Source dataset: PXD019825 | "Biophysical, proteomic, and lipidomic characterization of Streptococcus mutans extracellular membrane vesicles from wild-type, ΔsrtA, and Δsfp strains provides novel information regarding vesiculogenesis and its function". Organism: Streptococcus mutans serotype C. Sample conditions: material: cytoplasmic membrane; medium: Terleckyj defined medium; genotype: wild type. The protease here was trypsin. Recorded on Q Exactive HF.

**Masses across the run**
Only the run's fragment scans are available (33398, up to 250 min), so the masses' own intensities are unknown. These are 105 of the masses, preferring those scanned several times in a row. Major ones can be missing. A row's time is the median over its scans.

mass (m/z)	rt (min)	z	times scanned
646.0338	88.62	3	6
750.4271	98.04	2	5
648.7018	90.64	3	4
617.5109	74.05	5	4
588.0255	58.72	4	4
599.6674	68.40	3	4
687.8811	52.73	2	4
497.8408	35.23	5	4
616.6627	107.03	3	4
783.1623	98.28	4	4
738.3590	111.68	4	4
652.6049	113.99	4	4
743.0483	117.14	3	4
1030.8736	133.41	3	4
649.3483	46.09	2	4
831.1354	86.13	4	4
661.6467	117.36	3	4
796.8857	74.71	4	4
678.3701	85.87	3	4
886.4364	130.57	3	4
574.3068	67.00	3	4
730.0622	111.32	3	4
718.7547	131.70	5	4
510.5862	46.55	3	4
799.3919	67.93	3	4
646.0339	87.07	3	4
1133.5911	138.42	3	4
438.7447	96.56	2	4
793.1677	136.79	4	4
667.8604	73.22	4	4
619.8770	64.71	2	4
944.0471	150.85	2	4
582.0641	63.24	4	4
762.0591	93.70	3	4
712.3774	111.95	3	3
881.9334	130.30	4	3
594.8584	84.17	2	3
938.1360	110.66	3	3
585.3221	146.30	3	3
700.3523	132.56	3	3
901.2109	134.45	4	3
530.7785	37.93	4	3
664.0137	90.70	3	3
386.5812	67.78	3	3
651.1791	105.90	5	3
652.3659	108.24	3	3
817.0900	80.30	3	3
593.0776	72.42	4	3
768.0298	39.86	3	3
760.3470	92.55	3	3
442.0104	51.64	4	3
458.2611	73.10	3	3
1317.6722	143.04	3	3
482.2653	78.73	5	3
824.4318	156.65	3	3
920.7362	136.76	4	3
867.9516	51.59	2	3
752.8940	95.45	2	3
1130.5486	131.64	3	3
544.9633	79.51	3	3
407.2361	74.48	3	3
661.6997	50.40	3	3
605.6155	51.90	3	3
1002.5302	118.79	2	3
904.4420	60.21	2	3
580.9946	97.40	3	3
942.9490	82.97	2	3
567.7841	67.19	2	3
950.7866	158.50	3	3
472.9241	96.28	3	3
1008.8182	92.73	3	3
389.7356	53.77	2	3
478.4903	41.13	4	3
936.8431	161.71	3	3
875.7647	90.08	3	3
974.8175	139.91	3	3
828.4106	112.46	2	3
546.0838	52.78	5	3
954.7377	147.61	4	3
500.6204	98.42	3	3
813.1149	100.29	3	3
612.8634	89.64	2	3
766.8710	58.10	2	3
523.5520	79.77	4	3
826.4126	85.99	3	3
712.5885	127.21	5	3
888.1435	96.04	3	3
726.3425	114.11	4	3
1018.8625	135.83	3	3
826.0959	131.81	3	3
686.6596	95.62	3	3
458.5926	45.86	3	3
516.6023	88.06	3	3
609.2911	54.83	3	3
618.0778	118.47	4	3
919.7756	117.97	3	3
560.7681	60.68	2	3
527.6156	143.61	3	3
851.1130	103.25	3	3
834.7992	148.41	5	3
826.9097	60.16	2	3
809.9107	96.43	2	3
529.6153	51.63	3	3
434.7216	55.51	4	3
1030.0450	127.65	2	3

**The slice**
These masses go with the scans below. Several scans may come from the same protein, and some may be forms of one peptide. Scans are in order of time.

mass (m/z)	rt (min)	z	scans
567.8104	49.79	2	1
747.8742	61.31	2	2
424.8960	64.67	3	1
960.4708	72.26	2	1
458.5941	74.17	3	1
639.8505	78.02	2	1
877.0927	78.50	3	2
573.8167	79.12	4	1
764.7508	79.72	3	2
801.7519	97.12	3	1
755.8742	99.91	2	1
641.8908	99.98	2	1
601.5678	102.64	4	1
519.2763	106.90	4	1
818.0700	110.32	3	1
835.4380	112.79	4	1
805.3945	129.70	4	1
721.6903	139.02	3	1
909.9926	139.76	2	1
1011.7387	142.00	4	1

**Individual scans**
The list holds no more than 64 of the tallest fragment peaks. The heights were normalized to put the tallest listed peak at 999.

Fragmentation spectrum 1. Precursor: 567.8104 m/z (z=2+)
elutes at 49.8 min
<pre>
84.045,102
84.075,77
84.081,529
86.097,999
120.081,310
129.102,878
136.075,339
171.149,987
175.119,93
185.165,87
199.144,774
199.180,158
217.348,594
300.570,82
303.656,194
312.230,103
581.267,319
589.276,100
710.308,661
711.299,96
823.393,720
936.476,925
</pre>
Hits:
  VVLLEENYR (prob. 0.99)
From: ATP-dependent DNA helicase (pcrA, A0AAX1K3J8)
Ions assigned:
<pre>
84.045,102 E-H2O immonium
84.075,77 unassigned
84.081,529 unassigned
86.097,999 L/I immonium
120.081,310 unassigned
129.102,878 unassigned
136.075,339 Y immonium
171.149,987 a(2)
175.119,93 y(1)
185.165,87 unassigned
199.144,774 b(2)
199.180,158 unassigned
217.348,594 unassigned
300.570,82 unassigned
303.656,194 unassigned
312.230,103 b(3)
581.267,319 y(4)
589.276,100 unassigned
710.308,661 y(5)
711.299,96 unassigned
823.393,720 y(6)
936.476,925 y(7)
</pre>

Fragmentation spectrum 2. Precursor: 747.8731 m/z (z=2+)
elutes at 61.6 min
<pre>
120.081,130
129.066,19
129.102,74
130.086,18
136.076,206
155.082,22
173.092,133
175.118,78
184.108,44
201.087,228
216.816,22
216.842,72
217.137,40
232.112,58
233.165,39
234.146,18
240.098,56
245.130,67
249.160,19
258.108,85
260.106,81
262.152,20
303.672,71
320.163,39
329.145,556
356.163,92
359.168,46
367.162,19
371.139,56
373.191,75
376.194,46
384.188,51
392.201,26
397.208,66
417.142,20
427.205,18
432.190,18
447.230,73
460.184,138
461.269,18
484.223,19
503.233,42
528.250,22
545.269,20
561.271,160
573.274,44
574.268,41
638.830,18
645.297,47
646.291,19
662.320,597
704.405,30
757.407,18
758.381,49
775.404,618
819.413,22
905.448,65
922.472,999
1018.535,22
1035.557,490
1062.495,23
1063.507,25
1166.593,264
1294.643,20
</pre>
Hits:
  AEQMLFITNANSR (prob. 0.99)
From: ATP-dependent DNA helicase (pcrA, A0AAX1K3J8)
Ions assigned:
<pre>
120.081,130 F immonium
129.066,19 unassigned
129.102,74 unassigned
130.086,18 unassigned
136.076,206 unassigned
155.082,22 unassigned
173.092,133 a(2)
175.118,78 y(1)
184.108,44 unassigned
201.087,228 b(2)
216.816,22 unassigned
216.842,72 unassigned
217.137,40 int ML-CO
232.112,58 int QM-CO
233.165,39 unassigned
234.146,18 unassigned
240.098,56 int EQ-H2O
245.130,67 int ML
249.160,19 unassigned
258.108,85 int EQ
260.106,81 int QM
262.152,20 y(2)
303.672,71 unassigned
320.163,39 unassigned
329.145,556 b(3)
356.163,92 unassigned
359.168,46 y(3)-NH3
367.162,19 unassigned
371.139,56 unassigned
373.191,75 int QML
376.194,46 y(3)
384.188,51 unassigned
392.201,26 int MLF
397.208,66 unassigned
417.142,20 unassigned
427.205,18 unassigned
432.190,18 a(4)
447.230,73 y(4)
460.184,138 b(4)
461.269,18 unassigned
484.223,19 unassigned
503.233,42 unassigned
528.250,22 unassigned
545.269,20 unassigned
561.271,160 y(5)
573.274,44 b(5)
574.268,41 unassigned
638.830,18 y(11)-H2O^2+
645.297,47 y(6)-NH3
646.291,19 unassigned
662.320,597 y(6)
704.405,30 unassigned
757.407,18 unassigned
758.381,49 y(7)-NH3
775.404,618 y(7)
819.413,22 unassigned
905.448,65 y(8)-NH3
922.472,999 y(8)
1018.535,22 y(9)-NH3
1035.557,490 y(9)
1062.495,23 unassigned
1063.507,25 unassigned
1166.593,264 y(10)
1294.643,20 y(11)
</pre>

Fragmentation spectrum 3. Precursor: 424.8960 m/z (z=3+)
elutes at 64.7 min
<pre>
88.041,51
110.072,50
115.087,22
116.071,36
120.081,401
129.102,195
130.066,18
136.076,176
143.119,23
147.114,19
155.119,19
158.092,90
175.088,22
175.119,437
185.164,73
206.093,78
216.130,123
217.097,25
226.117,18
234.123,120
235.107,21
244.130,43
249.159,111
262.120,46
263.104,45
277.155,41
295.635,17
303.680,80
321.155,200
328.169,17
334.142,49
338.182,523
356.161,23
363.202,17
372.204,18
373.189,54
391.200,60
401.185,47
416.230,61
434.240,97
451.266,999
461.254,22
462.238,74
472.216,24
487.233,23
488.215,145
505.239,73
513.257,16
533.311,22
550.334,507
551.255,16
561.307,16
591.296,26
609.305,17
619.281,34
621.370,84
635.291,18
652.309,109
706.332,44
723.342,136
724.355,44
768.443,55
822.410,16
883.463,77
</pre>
Hits:
  NFKDFAVLYR (prob. 0.99)
From: ATP-dependent DNA helicase (pcrA, A0AAX1K3J8)
Ions assigned:
<pre>
88.041,51 D immonium
110.072,50 unassigned
115.087,22 unassigned
116.071,36 unassigned
120.081,401 F immonium
129.102,195 unassigned
130.066,18 unassigned
136.076,176 Y immonium
143.119,23 unassigned
147.114,19 unassigned
155.119,19 unassigned
158.092,90 y(1)-NH3
175.088,22 unassigned
175.119,437 y(1)
185.164,73 unassigned
206.093,78 unassigned
216.130,123 unassigned
217.097,25 unassigned
226.117,18 unassigned
234.123,120 a(2)
235.107,21 int DF-CO
244.130,43 int KD
249.159,111 int LY-CO
262.120,46 b(2)
263.104,45 int DF
277.155,41 int LY
295.635,17 unassigned
303.680,80 unassigned
321.155,200 y(2)-NH3
328.169,17 unassigned
334.142,49 int DFA
338.182,523 y(2)
356.161,23 unassigned
363.202,17 unassigned
372.204,18 b(3)-H2O
373.189,54 b(3)-NH3
391.200,60 int FKD
401.185,47 unassigned
416.230,61 unassigned
434.240,97 y(3)-NH3
451.266,999 y(3)
461.254,22 unassigned
462.238,74 int KDFA
472.216,24 unassigned
487.233,23 b(4)-H2O
488.215,145 b(4)-NH3
505.239,73 b(4)
513.257,16 unassigned
533.311,22 y(4)-NH3
550.334,507 y(4)
551.255,16 unassigned
561.307,16 unassigned
591.296,26 unassigned
609.305,17 unassigned
619.281,34 unassigned
621.370,84 y(5)
635.291,18 unassigned
652.309,109 b(5)
706.332,44 unassigned
723.342,136 b(6)
724.355,44 unassigned
768.443,55 y(6)
822.410,16 b(7)
883.463,77 y(7)
</pre>

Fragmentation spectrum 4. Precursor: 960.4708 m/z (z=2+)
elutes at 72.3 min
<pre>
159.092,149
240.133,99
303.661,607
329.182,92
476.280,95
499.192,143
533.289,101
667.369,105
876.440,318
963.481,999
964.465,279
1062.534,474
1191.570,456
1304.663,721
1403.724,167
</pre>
Hits:
  WGDGTVLEVSGSGSAQELK (prob. 0.90)
From: ATP-dependent DNA helicase (pcrA, A0AAX1K3J8)
Ions assigned:
<pre>
159.092,149 W immonium
240.133,99 unassigned
303.661,607 unassigned
329.182,92 unassigned
476.280,95 unassigned
499.192,143 b(5)-H2O
533.289,101 unassigned
667.369,105 unassigned
876.440,318 y(9)
963.481,999 y(10)
964.465,279 unassigned
1062.534,474 y(11)
1191.570,456 y(12)
1304.663,721 y(13)
1403.724,167 y(14)
</pre>

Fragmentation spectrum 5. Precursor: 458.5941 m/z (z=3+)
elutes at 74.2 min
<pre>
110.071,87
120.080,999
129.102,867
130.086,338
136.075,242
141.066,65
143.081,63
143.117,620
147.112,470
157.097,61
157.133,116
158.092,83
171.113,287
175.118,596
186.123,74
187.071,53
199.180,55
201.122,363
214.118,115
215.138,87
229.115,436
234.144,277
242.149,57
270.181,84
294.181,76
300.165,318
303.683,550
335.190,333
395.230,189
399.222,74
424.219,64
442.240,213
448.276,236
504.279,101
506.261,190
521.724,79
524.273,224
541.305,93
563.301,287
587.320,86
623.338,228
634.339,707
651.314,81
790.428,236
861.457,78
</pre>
Hits: unassigned
A peptide near this m/z would explain some peaks: AVVELAGVADITSK, 3+, precursor 458.26. Ions: 147.112 is y(1), 171.113 is b(2), 234.144 is y(2), 270.181 is b(3), 335.190 is y(3), 399.222 is b(4), 448.276 is y(4), 563.301 is y(5), 634.339 is y(6), 790.428 is y(8)

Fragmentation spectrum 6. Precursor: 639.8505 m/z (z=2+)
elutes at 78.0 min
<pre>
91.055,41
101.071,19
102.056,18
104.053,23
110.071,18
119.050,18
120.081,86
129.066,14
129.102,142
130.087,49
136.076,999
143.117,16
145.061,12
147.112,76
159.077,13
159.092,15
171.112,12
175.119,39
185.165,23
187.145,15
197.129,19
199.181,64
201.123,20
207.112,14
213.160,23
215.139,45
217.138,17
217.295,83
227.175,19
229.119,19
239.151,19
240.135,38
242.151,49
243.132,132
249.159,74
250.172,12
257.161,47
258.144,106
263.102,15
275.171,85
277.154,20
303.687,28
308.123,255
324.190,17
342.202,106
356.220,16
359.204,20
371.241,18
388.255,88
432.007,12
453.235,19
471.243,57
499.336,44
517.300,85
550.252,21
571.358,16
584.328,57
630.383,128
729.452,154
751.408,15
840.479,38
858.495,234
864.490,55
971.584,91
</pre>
Hits:
  SGYLEVLEIQK (prob. 0.99)
From: ATP-dependent DNA helicase (pcrA, A0AAX1K3J8)
Ions assigned:
<pre>
91.055,41 unassigned
101.071,19 Q immonium
102.056,18 E immonium
104.053,23 unassigned
110.071,18 unassigned
119.050,18 unassigned
120.081,86 unassigned
129.066,14 unassigned
129.102,142 y(1)-H2O
130.087,49 y(1)-NH3
136.076,999 Y immonium
143.117,16 unassigned
145.061,12 b(2)
147.112,76 y(1)
159.077,13 unassigned
159.092,15 unassigned
171.112,12 unassigned
175.119,39 unassigned
185.165,23 int VL-CO
187.145,15 unassigned
197.129,19 unassigned
199.181,64 unassigned
201.123,20 int EV-CO
207.112,14 unassigned
213.160,23 int VL
215.139,45 int LE-CO
217.138,17 unassigned
217.295,83 unassigned
227.175,19 unassigned
229.119,19 int EV
239.151,19 unassigned
240.135,38 unassigned
242.151,49 int IQ
243.132,132 int LE
249.159,74 int YL-CO
250.172,12 unassigned
257.161,47 y(2)-H2O
258.144,106 y(2)-NH3
263.102,15 unassigned
275.171,85 y(2)
277.154,20 int YL
303.687,28 unassigned
308.123,255 b(3)
324.190,17 int LEV-H2O
342.202,106 int LEV
356.220,16 y(6)-H2O^2+
359.204,20 unassigned
371.241,18 unassigned
388.255,88 y(3)
432.007,12 unassigned
453.235,19 unassigned
471.243,57 int EVLE
499.336,44 unassigned
517.300,85 y(4)
550.252,21 b(5)
571.358,16 unassigned
584.328,57 unassigned
630.383,128 y(5)
729.452,154 y(6)
751.408,15 unassigned
840.479,38 y(7)-H2O
858.495,234 y(7)
864.490,55 unassigned
971.584,91 y(8)
</pre>

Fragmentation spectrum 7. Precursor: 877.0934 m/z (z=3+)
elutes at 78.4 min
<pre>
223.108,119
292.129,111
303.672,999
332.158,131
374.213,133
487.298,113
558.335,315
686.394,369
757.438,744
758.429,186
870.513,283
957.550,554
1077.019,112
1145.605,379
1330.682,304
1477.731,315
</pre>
Hits:
  VSYQDSNETKFGQGMSLAQALQAR (prob. 0.90)
From: ATP-dependent DNA helicase (pcrA, A0AAX1K3J8)
Ions assigned:
<pre>
223.108,119 unassigned
292.129,111 int YQ
303.672,999 unassigned
332.158,131 b(3)-H2O
374.213,133 y(3)
487.298,113 y(4)
558.335,315 y(5)
686.394,369 y(6)
757.438,744 y(7)
758.429,186 unassigned
870.513,283 y(8)
957.550,554 y(9)
1077.019,112 unassigned
1145.605,379 y(11)
1330.682,304 y(13)
1477.731,315 unassigned
</pre>

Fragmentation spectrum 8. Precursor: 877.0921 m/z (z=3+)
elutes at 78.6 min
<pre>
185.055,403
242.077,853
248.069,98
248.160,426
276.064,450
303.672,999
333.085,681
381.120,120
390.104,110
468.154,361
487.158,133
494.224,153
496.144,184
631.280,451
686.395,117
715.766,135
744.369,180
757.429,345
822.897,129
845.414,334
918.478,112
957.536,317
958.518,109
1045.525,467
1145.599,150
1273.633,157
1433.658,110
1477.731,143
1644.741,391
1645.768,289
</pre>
The same precursor as scan 7 and at about the same time. Recurring here: that scan's y(6), y(7), y(9) and y(11).
Hits:
  VSYQDSNETKFGQGMSLAQALQAR (prob. 0.90)
From: ATP-dependent DNA helicase (pcrA, A0AAX1K3J8)
Ions assigned:
<pre>
185.055,403 unassigned
242.077,853 unassigned
248.069,98 unassigned
248.160,426 unassigned
276.064,450 unassigned
303.672,999 unassigned
333.085,681 unassigned
381.120,120 unassigned
390.104,110 unassigned
468.154,361 unassigned
487.158,133 unassigned
494.224,153 unassigned
496.144,184 unassigned
631.280,451 unassigned
686.395,117 y(6)
715.766,135 unassigned
744.369,180 unassigned
757.429,345 y(7)
822.897,129 unassigned
845.414,334 unassigned
918.478,112 y(17)^2+
957.536,317 y(9)
958.518,109 unassigned
1045.525,467 unassigned
1145.599,150 y(11)
1273.633,157 unassigned
1433.658,110 unassigned
1477.731,143 y(14)
1644.741,391 unassigned
1645.768,289 unassigned
</pre>

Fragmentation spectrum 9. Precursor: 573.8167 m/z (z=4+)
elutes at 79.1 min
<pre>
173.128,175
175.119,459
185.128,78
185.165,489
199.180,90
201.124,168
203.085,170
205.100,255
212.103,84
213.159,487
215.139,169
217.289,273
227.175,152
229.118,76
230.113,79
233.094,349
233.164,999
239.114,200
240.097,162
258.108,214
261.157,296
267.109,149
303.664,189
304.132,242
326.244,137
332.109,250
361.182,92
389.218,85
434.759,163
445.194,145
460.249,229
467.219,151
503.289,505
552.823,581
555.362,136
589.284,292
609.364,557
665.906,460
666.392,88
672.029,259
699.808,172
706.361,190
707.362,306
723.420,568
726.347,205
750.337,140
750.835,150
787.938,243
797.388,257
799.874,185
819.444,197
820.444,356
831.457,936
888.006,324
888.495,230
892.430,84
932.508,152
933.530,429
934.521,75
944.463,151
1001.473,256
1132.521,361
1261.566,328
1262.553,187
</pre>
Hits:
  FIQEISEDLLVHQGLARPAR (prob. 0.99)
From: ATP-dependent DNA helicase (pcrA, A0AAX1K3J8)
Ions assigned:
<pre>
173.128,175 unassigned
175.119,459 y(1)
185.128,78 unassigned
185.165,489 unassigned
199.180,90 unassigned
201.124,168 unassigned
203.085,170 unassigned
205.100,255 unassigned
212.103,84 unassigned
213.159,487 unassigned
215.139,169 unassigned
217.289,273 unassigned
227.175,152 unassigned
229.118,76 unassigned
230.113,79 unassigned
233.094,349 unassigned
233.164,999 a(2)
239.114,200 unassigned
240.097,162 unassigned
258.108,214 unassigned
261.157,296 b(2)
267.109,149 unassigned
303.664,189 unassigned
304.132,242 unassigned
326.244,137 int LLV
332.109,250 int SED
361.182,92 unassigned
389.218,85 b(3)
434.759,163 y(8)^2+
445.194,145 int ISED
460.249,229 unassigned
467.219,151 unassigned
503.289,505 y(9)^2+
552.823,581 y(10)^2+
555.362,136 unassigned
589.284,292 unassigned
609.364,557 y(11)^2+
665.906,460 y(12)^2+
666.392,88 unassigned
672.029,259 unassigned
699.808,172 unassigned
706.361,190 unassigned
707.362,306 unassigned
723.420,568 y(13)^2+
726.347,205 unassigned
750.337,140 unassigned
750.835,150 unassigned
787.938,243 y(14)^2+
797.388,257 unassigned
799.874,185 unassigned
819.444,197 unassigned
820.444,356 unassigned
831.457,936 y(15)^2+
888.006,324 y(16)^2+
888.495,230 unassigned
892.430,84 unassigned
932.508,152 unassigned
933.530,429 unassigned
934.521,75 unassigned
944.463,151 unassigned
1001.473,256 unassigned
1132.521,361 unassigned
1261.566,328 unassigned
1262.553,187 unassigned
</pre>

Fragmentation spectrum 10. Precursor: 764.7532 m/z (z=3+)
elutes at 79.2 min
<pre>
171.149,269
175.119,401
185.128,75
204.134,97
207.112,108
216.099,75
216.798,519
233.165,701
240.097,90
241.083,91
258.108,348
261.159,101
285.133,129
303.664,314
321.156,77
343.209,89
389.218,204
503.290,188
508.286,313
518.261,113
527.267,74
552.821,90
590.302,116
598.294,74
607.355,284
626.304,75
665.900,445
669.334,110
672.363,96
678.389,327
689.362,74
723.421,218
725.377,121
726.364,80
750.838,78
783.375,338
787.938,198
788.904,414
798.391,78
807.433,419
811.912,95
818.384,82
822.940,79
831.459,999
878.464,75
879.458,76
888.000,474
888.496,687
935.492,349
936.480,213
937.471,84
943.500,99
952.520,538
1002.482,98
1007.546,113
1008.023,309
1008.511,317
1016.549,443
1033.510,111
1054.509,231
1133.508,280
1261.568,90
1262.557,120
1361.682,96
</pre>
The same neutral mass as scan 9, in a different charge state and at about the same time. Recurring here: scan 9's y(1), y(9)^2+, y(10)^2+, y(12)^2+, y(13)^2+, y(14)^2+, y(15)^2+ and y(16)^2+.
Hits:
  FIQEISEDLLVHQGLARPAR (prob. 0.99)
From: ATP-dependent DNA helicase (pcrA, A0AAX1K3J8)
Ions assigned:
<pre>
171.149,269 unassigned
175.119,401 y(1)
185.128,75 int LA
204.134,97 unassigned
207.112,108 unassigned
216.099,75 unassigned
216.798,519 unassigned
233.165,701 a(2)
240.097,90 int QE-H2O
241.083,91 unassigned
258.108,348 int QE
261.159,101 b(2)
285.133,129 unassigned
303.664,314 unassigned
321.156,77 unassigned
343.209,89 y(3)
389.218,204 b(3)
503.290,188 y(9)^2+
508.286,313 unassigned
518.261,113 b(4)
527.267,74 unassigned
552.821,90 y(10)^2+
590.302,116 unassigned
598.294,74 unassigned
607.355,284 unassigned
626.304,75 unassigned
665.900,445 y(12)^2+
669.334,110 unassigned
672.363,96 unassigned
678.389,327 unassigned
689.362,74 unassigned
723.421,218 y(13)^2+
725.377,121 unassigned
726.364,80 unassigned
750.838,78 unassigned
783.375,338 unassigned
787.938,198 y(14)^2+
788.904,414 unassigned
798.391,78 unassigned
807.433,419 unassigned
811.912,95 unassigned
818.384,82 unassigned
822.940,79 y(15)-NH3^2+
831.459,999 y(15)^2+
878.464,75 unassigned
879.458,76 unassigned
888.000,474 y(16)^2+
888.496,687 y(16)^2+ iso1
935.492,349 unassigned
936.480,213 unassigned
937.471,84 unassigned
943.500,99 unassigned
952.520,538 y(17)^2+
1002.482,98 unassigned
1007.546,113 y(18)-H2O^2+
1008.023,309 unassigned
1008.511,317 unassigned
1016.549,443 y(18)^2+
1033.510,111 unassigned
1054.509,231 unassigned
1133.508,280 unassigned
1261.568,90 unassigned
1262.557,120 unassigned
1361.682,96 unassigned
</pre>

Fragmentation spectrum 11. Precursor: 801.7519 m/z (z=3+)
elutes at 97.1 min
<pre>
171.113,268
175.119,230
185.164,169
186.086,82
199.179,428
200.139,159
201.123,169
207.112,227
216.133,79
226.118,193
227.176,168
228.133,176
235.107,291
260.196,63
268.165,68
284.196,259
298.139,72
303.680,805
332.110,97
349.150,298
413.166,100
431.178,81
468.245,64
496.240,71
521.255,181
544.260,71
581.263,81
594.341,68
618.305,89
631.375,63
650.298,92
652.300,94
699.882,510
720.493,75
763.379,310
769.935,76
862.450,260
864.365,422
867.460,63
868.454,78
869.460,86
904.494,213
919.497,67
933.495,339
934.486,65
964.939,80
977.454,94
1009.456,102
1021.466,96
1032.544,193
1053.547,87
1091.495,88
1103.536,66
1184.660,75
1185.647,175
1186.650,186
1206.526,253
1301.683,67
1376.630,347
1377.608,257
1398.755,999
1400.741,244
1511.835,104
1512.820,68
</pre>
Hits:
  AVLAAISNAKNDLLDEIAYENR (prob. 0.90)
From: ATP-dependent DNA helicase (pcrA, A0AAX1K3J8)
Ions assigned:
<pre>
171.113,268 b(2)
175.119,230 y(1)
185.164,169 unassigned
186.086,82 unassigned
199.179,428 unassigned
200.139,159 unassigned
201.123,169 unassigned
207.112,227 unassigned
216.133,79 unassigned
226.118,193 unassigned
227.176,168 unassigned
228.133,176 unassigned
235.107,291 unassigned
260.196,63 unassigned
268.165,68 unassigned
284.196,259 b(3)
298.139,72 unassigned
303.680,805 unassigned
332.110,97 unassigned
349.150,298 unassigned
413.166,100 unassigned
431.178,81 unassigned
468.245,64 unassigned
496.240,71 unassigned
521.255,181 unassigned
544.260,71 unassigned
581.263,81 y(4)
594.341,68 unassigned
618.305,89 y(10)^2+
631.375,63 unassigned
650.298,92 unassigned
652.300,94 y(5)
699.882,510 unassigned
720.493,75 unassigned
763.379,310 unassigned
769.935,76 unassigned
862.450,260 unassigned
864.365,422 unassigned
867.460,63 b(17)-H2O^2+
868.454,78 unassigned
869.460,86 unassigned
904.494,213 unassigned
919.497,67 unassigned
933.495,339 unassigned
934.486,65 unassigned
964.939,80 unassigned
977.454,94 unassigned
1009.456,102 y(8)
1021.466,96 unassigned
1032.544,193 unassigned
1053.547,87 unassigned
1091.495,88 unassigned
1103.536,66 unassigned
1184.660,75 unassigned
1185.647,175 unassigned
1186.650,186 unassigned
1206.526,253 unassigned
1301.683,67 unassigned
1376.630,347 unassigned
1377.608,257 unassigned
1398.755,999 unassigned
1400.741,244 unassigned
1511.835,104 unassigned
1512.820,68 unassigned
</pre>

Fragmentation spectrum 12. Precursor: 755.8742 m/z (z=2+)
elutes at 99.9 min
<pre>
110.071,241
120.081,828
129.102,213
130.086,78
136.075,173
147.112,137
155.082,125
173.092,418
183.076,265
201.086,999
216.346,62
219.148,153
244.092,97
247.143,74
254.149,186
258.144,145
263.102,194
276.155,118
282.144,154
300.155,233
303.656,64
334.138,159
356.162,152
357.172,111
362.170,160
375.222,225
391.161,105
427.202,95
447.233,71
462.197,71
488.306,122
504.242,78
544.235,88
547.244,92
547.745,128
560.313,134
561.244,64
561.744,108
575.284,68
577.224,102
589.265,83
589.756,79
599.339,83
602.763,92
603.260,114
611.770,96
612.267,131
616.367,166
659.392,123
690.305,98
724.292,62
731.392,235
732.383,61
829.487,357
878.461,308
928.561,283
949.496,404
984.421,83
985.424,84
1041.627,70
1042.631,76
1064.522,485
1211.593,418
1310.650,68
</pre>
Relative to scan 2, this peptide measures about 16.00 Da heavier. The peaks in common include scan 2's b(2) and y(4). Moved by the same mass: that scan's b(5) to 589.265, y(11) to 1310.650.
Hits:
  AEQM[+15.9949]LFITNANSR (prob. 0.60)
From: ATP-dependent DNA helicase (pcrA, A0AAX1K3J8), if the peptide is right
Ions assigned:
<pre>
110.071,241 unassigned
120.081,828 F immonium
129.102,213 unassigned
130.086,78 unassigned
136.075,173 unassigned
147.112,137 unassigned
155.082,125 unassigned
173.092,418 a(2)
183.076,265 b(2)-H2O
201.086,999 b(2)
216.346,62 unassigned
219.148,153 unassigned
244.092,97 unassigned
247.143,74 unassigned
254.149,186 unassigned
258.144,145 unassigned
263.102,194 unassigned
276.155,118 unassigned
282.144,154 unassigned
300.155,233 unassigned
303.656,64 unassigned
334.138,159 unassigned
356.162,152 unassigned
357.172,111 unassigned
362.170,160 unassigned
375.222,225 unassigned
391.161,105 unassigned
427.202,95 unassigned
447.233,71 y(4)
462.197,71 unassigned
488.306,122 unassigned
504.242,78 unassigned
544.235,88 unassigned
547.244,92 unassigned
547.745,128 unassigned
560.313,134 unassigned
561.244,64 unassigned
561.744,108 unassigned
575.284,68 unassigned
577.224,102 unassigned
589.265,83 b(5)
589.756,79 unassigned
599.339,83 unassigned
602.763,92 unassigned
603.260,114 unassigned
611.770,96 unassigned
612.267,131 unassigned
616.367,166 unassigned
659.392,123 unassigned
690.305,98 unassigned
724.292,62 unassigned
731.392,235 unassigned
732.383,61 unassigned
829.487,357 unassigned
878.461,308 unassigned
928.561,283 unassigned
949.496,404 unassigned
984.421,83 unassigned
985.424,84 unassigned
1041.627,70 unassigned
1042.631,76 unassigned
1064.522,485 b(9)
1211.593,418 unassigned
1310.650,68 y(11)
</pre>

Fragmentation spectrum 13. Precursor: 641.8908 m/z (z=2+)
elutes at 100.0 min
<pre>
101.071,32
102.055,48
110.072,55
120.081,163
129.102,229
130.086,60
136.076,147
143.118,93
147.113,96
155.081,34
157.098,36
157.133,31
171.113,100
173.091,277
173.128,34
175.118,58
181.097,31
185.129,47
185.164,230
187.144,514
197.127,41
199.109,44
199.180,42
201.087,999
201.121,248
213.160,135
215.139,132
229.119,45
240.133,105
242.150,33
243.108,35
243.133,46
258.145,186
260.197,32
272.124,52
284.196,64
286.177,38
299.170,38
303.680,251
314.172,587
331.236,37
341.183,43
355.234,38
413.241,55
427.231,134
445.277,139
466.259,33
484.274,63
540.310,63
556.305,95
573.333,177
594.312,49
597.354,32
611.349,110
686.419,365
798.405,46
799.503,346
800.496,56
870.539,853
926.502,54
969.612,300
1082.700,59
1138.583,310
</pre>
Hits:
  AELVALIQNAIK (prob. 0.99)
From: Nitroreductase family protein (IGS65_006525, A0AAX1K0X5)
Ions assigned:
<pre>
101.071,32 Q immonium
102.055,48 E immonium
110.072,55 unassigned
120.081,163 unassigned
129.102,229 y(1)-H2O
130.086,60 y(1)-NH3
136.076,147 unassigned
143.118,93 int VA-CO
147.113,96 y(1)
155.081,34 unassigned
157.098,36 unassigned
157.133,31 int AL-CO
171.113,100 int VA
173.091,277 a(2)
173.128,34 unassigned
175.118,58 unassigned
181.097,31 unassigned
185.129,47 int AL
185.164,230 int LV-CO
187.144,514 unassigned
197.127,41 unassigned
199.109,44 unassigned
199.180,42 unassigned
201.087,999 b(2)
201.121,248 unassigned
213.160,135 int LV
215.139,132 int EL-CO
229.119,45 unassigned
240.133,105 unassigned
242.150,33 int IQ
243.108,35 int QN
243.133,46 int EL
258.145,186 unassigned
260.197,32 y(2)
272.124,52 unassigned
284.196,64 int LVA
286.177,38 a(3)
299.170,38 int NAI
303.680,251 unassigned
314.172,587 b(3)
331.236,37 y(3)
341.183,43 unassigned
355.234,38 int LIQ
413.241,55 b(4)
427.231,134 int IQNA
445.277,139 y(4)
466.259,33 b(5)-H2O
484.274,63 b(5)
540.310,63 unassigned
556.305,95 y(5)-NH3
573.333,177 y(5)
594.312,49 unassigned
597.354,32 b(6)
611.349,110 unassigned
686.419,365 y(6)
798.405,46 unassigned
799.503,346 y(7)
800.496,56 unassigned
870.539,853 y(8)
926.502,54 unassigned
969.612,300 y(9)
1082.700,59 y(10)
1138.583,310 unassigned
</pre>

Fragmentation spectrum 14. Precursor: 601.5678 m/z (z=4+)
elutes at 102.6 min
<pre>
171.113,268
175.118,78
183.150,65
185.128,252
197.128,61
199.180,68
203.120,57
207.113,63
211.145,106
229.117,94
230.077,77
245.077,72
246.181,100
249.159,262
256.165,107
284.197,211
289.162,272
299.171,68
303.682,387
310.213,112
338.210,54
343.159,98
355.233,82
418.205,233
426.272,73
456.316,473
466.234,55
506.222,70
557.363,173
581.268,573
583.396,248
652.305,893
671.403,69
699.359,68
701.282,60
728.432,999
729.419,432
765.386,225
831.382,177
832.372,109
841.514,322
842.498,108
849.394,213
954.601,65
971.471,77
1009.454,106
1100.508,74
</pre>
The same neutral mass as scan 11, in a different charge state, but 6 min later. Shared peaks include that scan's b(2), b(3), y(1), y(4), y(5) and y(8).
Hits:
  AVLAAISNAKNDLLDEIAYENR (prob. 0.99)
From: ATP-dependent DNA helicase (pcrA, A0AAX1K3J8)
Ions assigned:
<pre>
171.113,268 b(2)
175.118,78 y(1)
183.150,65 unassigned
185.128,252 unassigned
197.128,61 unassigned
199.180,68 unassigned
203.120,57 unassigned
207.113,63 unassigned
211.145,106 unassigned
229.117,94 unassigned
230.077,77 unassigned
245.077,72 unassigned
246.181,100 unassigned
249.159,262 unassigned
256.165,107 int LAA
284.197,211 b(3)
289.162,272 y(2)
299.171,68 unassigned
303.682,387 unassigned
310.213,112 unassigned
338.210,54 unassigned
343.159,98 int NDL
355.233,82 b(4)
418.205,233 y(3)
426.272,73 b(5)
456.316,473 unassigned
466.234,55 unassigned
506.222,70 unassigned
557.363,173 unassigned
581.268,573 y(4)
583.396,248 unassigned
652.305,893 y(5)
671.403,69 unassigned
699.359,68 unassigned
701.282,60 unassigned
728.432,999 unassigned
729.419,432 unassigned
765.386,225 y(6)
831.382,177 unassigned
832.372,109 unassigned
841.514,322 unassigned
842.498,108 unassigned
849.394,213 unassigned
954.601,65 unassigned
971.471,77 unassigned
1009.454,106 y(8)
1100.508,74 unassigned
</pre>

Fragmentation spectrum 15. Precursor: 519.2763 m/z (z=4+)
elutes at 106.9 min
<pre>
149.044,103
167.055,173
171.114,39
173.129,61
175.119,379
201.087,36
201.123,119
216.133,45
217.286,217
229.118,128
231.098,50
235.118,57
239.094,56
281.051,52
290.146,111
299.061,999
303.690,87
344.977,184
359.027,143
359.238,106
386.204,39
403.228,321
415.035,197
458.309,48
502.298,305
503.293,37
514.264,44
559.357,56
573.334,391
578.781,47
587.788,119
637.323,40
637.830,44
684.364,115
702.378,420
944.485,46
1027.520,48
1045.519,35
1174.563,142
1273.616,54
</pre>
Hits:
  SKLDHYSITEVVEAVLDR (prob. 0.99)
From: ATP-dependent DNA helicase (pcrA, A0AAX1K3J8)
Ions assigned:
<pre>
149.044,103 unassigned
167.055,173 unassigned
171.114,39 int AV
173.129,61 int SI-CO
175.119,379 y(1)
201.087,36 int EA
201.123,119 int SI
216.133,45 b(2)
217.286,217 unassigned
229.118,128 int LD
231.098,50 int TE
235.118,57 unassigned
239.094,56 unassigned
281.051,52 unassigned
290.146,111 y(2)
299.061,999 unassigned
303.690,87 unassigned
344.977,184 unassigned
359.027,143 unassigned
359.238,106 unassigned
386.204,39 y(3)-NH3
403.228,321 y(3)
415.035,197 unassigned
458.309,48 unassigned
502.298,305 y(4)
503.293,37 unassigned
514.264,44 b(9)-H2O^2+
559.357,56 unassigned
573.334,391 y(5)
578.781,47 b(10)-H2O^2+
587.788,119 b(10)^2+
637.323,40 b(11)^2+
637.830,44 b(11)^2+ iso1
684.364,115 y(6)-H2O
702.378,420 y(6)
944.485,46 b(8)
1027.520,48 b(9)-H2O
1045.519,35 b(9)
1174.563,142 b(10)
1273.616,54 unassigned
</pre>

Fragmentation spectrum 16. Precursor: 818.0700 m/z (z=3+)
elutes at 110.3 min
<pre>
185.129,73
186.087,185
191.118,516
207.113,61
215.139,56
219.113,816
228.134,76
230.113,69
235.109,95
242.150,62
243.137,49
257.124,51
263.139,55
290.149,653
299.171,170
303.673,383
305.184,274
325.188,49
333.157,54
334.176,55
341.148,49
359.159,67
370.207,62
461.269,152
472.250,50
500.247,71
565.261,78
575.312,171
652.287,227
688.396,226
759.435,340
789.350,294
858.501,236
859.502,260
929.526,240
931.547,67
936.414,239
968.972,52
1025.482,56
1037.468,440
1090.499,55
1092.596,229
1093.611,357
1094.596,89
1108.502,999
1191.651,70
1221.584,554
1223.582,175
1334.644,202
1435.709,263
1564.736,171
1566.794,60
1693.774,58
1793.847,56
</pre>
Hits:
  AFALNAATQETLIATFHSMC[+57.0215]VR (prob. 0.90)
From: ATP-dependent DNA helicase (pcrA, A0AAX1K3J8)
Ions assigned:
<pre>
185.129,73 int AL
186.087,185 int NA
191.118,516 a(2)
207.113,61 unassigned
215.139,56 int TL
219.113,816 b(2)
228.134,76 int LN
230.113,69 int TQ
235.109,95 unassigned
242.150,62 unassigned
243.137,49 unassigned
257.124,51 int NAA
263.139,55 unassigned
290.149,653 b(3)
299.171,170 int ALN
303.673,383 unassigned
305.184,274 unassigned
325.188,49 unassigned
333.157,54 unassigned
334.176,55 unassigned
341.148,49 unassigned
359.159,67 unassigned
370.207,62 int ALNA
461.269,152 unassigned
472.250,50 unassigned
500.247,71 b(5)-NH3
565.261,78 y(4)
575.312,171 unassigned
652.287,227 y(5)
688.396,226 unassigned
759.435,340 unassigned
789.350,294 y(6)
858.501,236 unassigned
859.502,260 unassigned
929.526,240 unassigned
931.547,67 unassigned
936.414,239 y(7)
968.972,52 unassigned
1025.482,56 y(18)^2+
1037.468,440 y(8)
1090.499,55 y(9)-H2O
1092.596,229 unassigned
1093.611,357 unassigned
1094.596,89 unassigned
1108.502,999 y(9)
1191.651,70 unassigned
1221.584,554 y(10)
1223.582,175 unassigned
1334.644,202 unassigned
1435.709,263 y(12)
1564.736,171 y(13)
1566.794,60 unassigned
1693.774,58 unassigned
1793.847,56 y(15)
</pre>

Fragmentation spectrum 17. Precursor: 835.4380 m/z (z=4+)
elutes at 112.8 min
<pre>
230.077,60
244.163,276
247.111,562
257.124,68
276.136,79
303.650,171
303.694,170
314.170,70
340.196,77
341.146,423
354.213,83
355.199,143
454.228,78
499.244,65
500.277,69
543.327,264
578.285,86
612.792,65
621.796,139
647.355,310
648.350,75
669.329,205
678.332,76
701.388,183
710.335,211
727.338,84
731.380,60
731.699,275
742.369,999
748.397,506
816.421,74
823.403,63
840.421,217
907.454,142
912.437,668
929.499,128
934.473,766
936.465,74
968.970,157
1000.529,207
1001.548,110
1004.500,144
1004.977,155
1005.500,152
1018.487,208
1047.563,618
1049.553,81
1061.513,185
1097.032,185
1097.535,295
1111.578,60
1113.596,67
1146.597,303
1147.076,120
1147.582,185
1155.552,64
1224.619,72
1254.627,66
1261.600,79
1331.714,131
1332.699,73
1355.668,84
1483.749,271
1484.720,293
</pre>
Hits: not identified

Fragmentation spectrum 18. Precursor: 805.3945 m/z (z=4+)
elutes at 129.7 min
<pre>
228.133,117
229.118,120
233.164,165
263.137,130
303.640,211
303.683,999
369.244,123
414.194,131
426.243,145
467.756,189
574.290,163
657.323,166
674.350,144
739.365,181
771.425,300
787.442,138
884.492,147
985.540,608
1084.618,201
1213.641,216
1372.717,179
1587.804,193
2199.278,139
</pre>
Hits:
  FLNDLALIADTDEAESESAEVTLMTLHAAK (prob. 0.90)
From: ATP-dependent DNA helicase (pcrA, A0AAX1K3J8)
Ions assigned:
<pre>
228.133,117 int LN
229.118,120 int DL
233.164,165 a(2)
263.137,130 unassigned
303.640,211 unassigned
303.683,999 unassigned
369.244,123 unassigned
414.194,131 unassigned
426.243,145 y(4)
467.756,189 unassigned
574.290,163 unassigned
657.323,166 b(6)-NH3
674.350,144 b(6)
739.365,181 unassigned
771.425,300 y(7)
787.442,138 b(7)
884.492,147 y(8)
985.540,608 y(9)
1084.618,201 y(10)
1213.641,216 y(11)
1372.717,179 unassigned
1587.804,193 y(15)
2199.278,139 unassigned
</pre>

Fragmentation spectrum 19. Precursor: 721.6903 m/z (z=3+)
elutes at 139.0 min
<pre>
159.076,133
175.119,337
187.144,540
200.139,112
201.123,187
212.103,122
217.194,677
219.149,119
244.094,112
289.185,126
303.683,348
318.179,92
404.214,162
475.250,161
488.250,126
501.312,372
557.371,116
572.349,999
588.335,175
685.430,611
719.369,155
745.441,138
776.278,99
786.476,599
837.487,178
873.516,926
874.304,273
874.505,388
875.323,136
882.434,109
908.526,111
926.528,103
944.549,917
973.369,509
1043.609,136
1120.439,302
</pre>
Hits:
  ADDEQDEAVFVASTIANIVR (prob. 0.99)
From: ATP-dependent DNA helicase (pcrA, A0AAX1K3J8)
Ions assigned:
<pre>
159.076,133 a(2)
175.119,337 y(1)
187.144,540 unassigned
200.139,112 unassigned
201.123,187 unassigned
212.103,122 unassigned
217.194,677 unassigned
219.149,119 unassigned
244.094,112 int QD
289.185,126 unassigned
303.683,348 unassigned
318.179,92 int AVF
404.214,162 unassigned
475.250,161 unassigned
488.250,126 unassigned
501.312,372 y(4)
557.371,116 unassigned
572.349,999 y(5)
588.335,175 unassigned
685.430,611 y(6)
719.369,155 unassigned
745.441,138 unassigned
776.278,99 unassigned
786.476,599 y(7)
837.487,178 unassigned
873.516,926 y(8)
874.304,273 b(8)
874.505,388 unassigned
875.323,136 unassigned
882.434,109 unassigned
908.526,111 unassigned
926.528,103 y(9)-H2O
944.549,917 y(9)
973.369,509 b(9)
1043.609,136 y(10)
1120.439,302 b(10)
</pre>

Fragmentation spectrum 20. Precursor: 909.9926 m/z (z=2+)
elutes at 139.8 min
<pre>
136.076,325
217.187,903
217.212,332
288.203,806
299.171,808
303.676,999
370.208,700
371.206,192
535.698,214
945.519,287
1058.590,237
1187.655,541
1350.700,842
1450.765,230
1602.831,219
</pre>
Hits:
  AVQAVYELANMIIDLR (prob. 0.90)
From: ATP-dependent DNA helicase (pcrA, A0AAX1K3J8)
Ions assigned:
<pre>
136.076,325 Y immonium
217.187,903 unassigned
217.212,332 unassigned
288.203,806 y(2)
299.171,808 b(3)
303.676,999 unassigned
370.208,700 b(4)
371.206,192 unassigned
535.698,214 unassigned
945.519,287 b(9)
1058.590,237 y(9)
1187.655,541 y(10)
1350.700,842 y(11)
1450.765,230 unassigned
1602.831,219 unassigned
</pre>

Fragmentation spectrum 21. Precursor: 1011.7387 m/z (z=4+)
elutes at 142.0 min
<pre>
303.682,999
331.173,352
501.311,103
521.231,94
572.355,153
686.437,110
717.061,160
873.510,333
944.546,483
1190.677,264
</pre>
Relative to scan 19, this peptide measures about 1880.88 Da heavier. Shared peaks include that scan's y(4), y(8) and y(9).
Hits:
  LWTQNDDGEQIVYYRADDEQDEAVFVASTIANIVR (prob. 0.60)
From: ATP-dependent DNA helicase (pcrA, A0AAX1K3J8), if the peptide is right
Ions assigned:
<pre>
303.682,999 unassigned
331.173,352 unassigned
501.311,103 y(4)
521.231,94 unassigned
572.355,153 unassigned
686.437,110 unassigned
717.061,160 unassigned
873.510,333 y(8)
944.546,483 y(9)
1190.677,264 y(11)
</pre>

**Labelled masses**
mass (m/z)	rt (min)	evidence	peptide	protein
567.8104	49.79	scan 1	VVLLEENYR	pcrA
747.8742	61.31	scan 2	AEQMLFITNANSR	pcrA
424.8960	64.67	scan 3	NFKDFAVLYR	pcrA
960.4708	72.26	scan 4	WGDGTVLEVSGSGSAQELK	pcrA
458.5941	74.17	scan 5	unassigned	-
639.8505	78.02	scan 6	SGYLEVLEIQK	pcrA
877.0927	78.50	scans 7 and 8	VSYQDSNETKFGQGMSLAQALQAR	pcrA
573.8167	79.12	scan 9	FIQEISEDLLVHQGLARPAR	pcrA
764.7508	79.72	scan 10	FIQEISEDLLVHQGLARPAR	pcrA
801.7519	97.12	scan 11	AVLAAISNAKNDLLDEIAYENR	pcrA
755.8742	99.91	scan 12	AEQM[+15.9949]LFITNANSR (uncertain)	pcrA, if the peptide is right
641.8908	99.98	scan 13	AELVALIQNAIK	Nitroreductase family protein (A0AAX1K0X5)
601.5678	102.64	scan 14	AVLAAISNAKNDLLDEIAYENR	pcrA
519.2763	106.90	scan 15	SKLDHYSITEVVEAVLDR	pcrA
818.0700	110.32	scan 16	AFALNAATQETLIATFHSMC[+57.0215]VR	pcrA
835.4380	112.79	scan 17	unassigned	-
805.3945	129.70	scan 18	FLNDLALIADTDEAESESAEVTLMTLHAAK	pcrA
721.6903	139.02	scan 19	ADDEQDEAVFVASTIANIVR	pcrA
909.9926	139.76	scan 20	AVQAVYELANMIIDLR	pcrA
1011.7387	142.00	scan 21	LWTQNDDGEQIVYYRADDEQDEAVFVASTIANIVR (uncertain)	pcrA, if the peptide is right

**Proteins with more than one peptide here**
- Scans 1, 2, 3, 4, 6, 7, 8, 9, 10, 11, 14, 15, 16, 18, 19 and 20: 13 peptides of ATP-dependent DNA helicase (pcrA, A0AAX1K3J8). These scans cover residues 72-93, 138-159, 274-282, 321-340, 345-354, 452-496, 537-566, 609-621, 635-654, 659-682 and 717-735 of its 758 residues. Scans 12 and 21 may belong here too.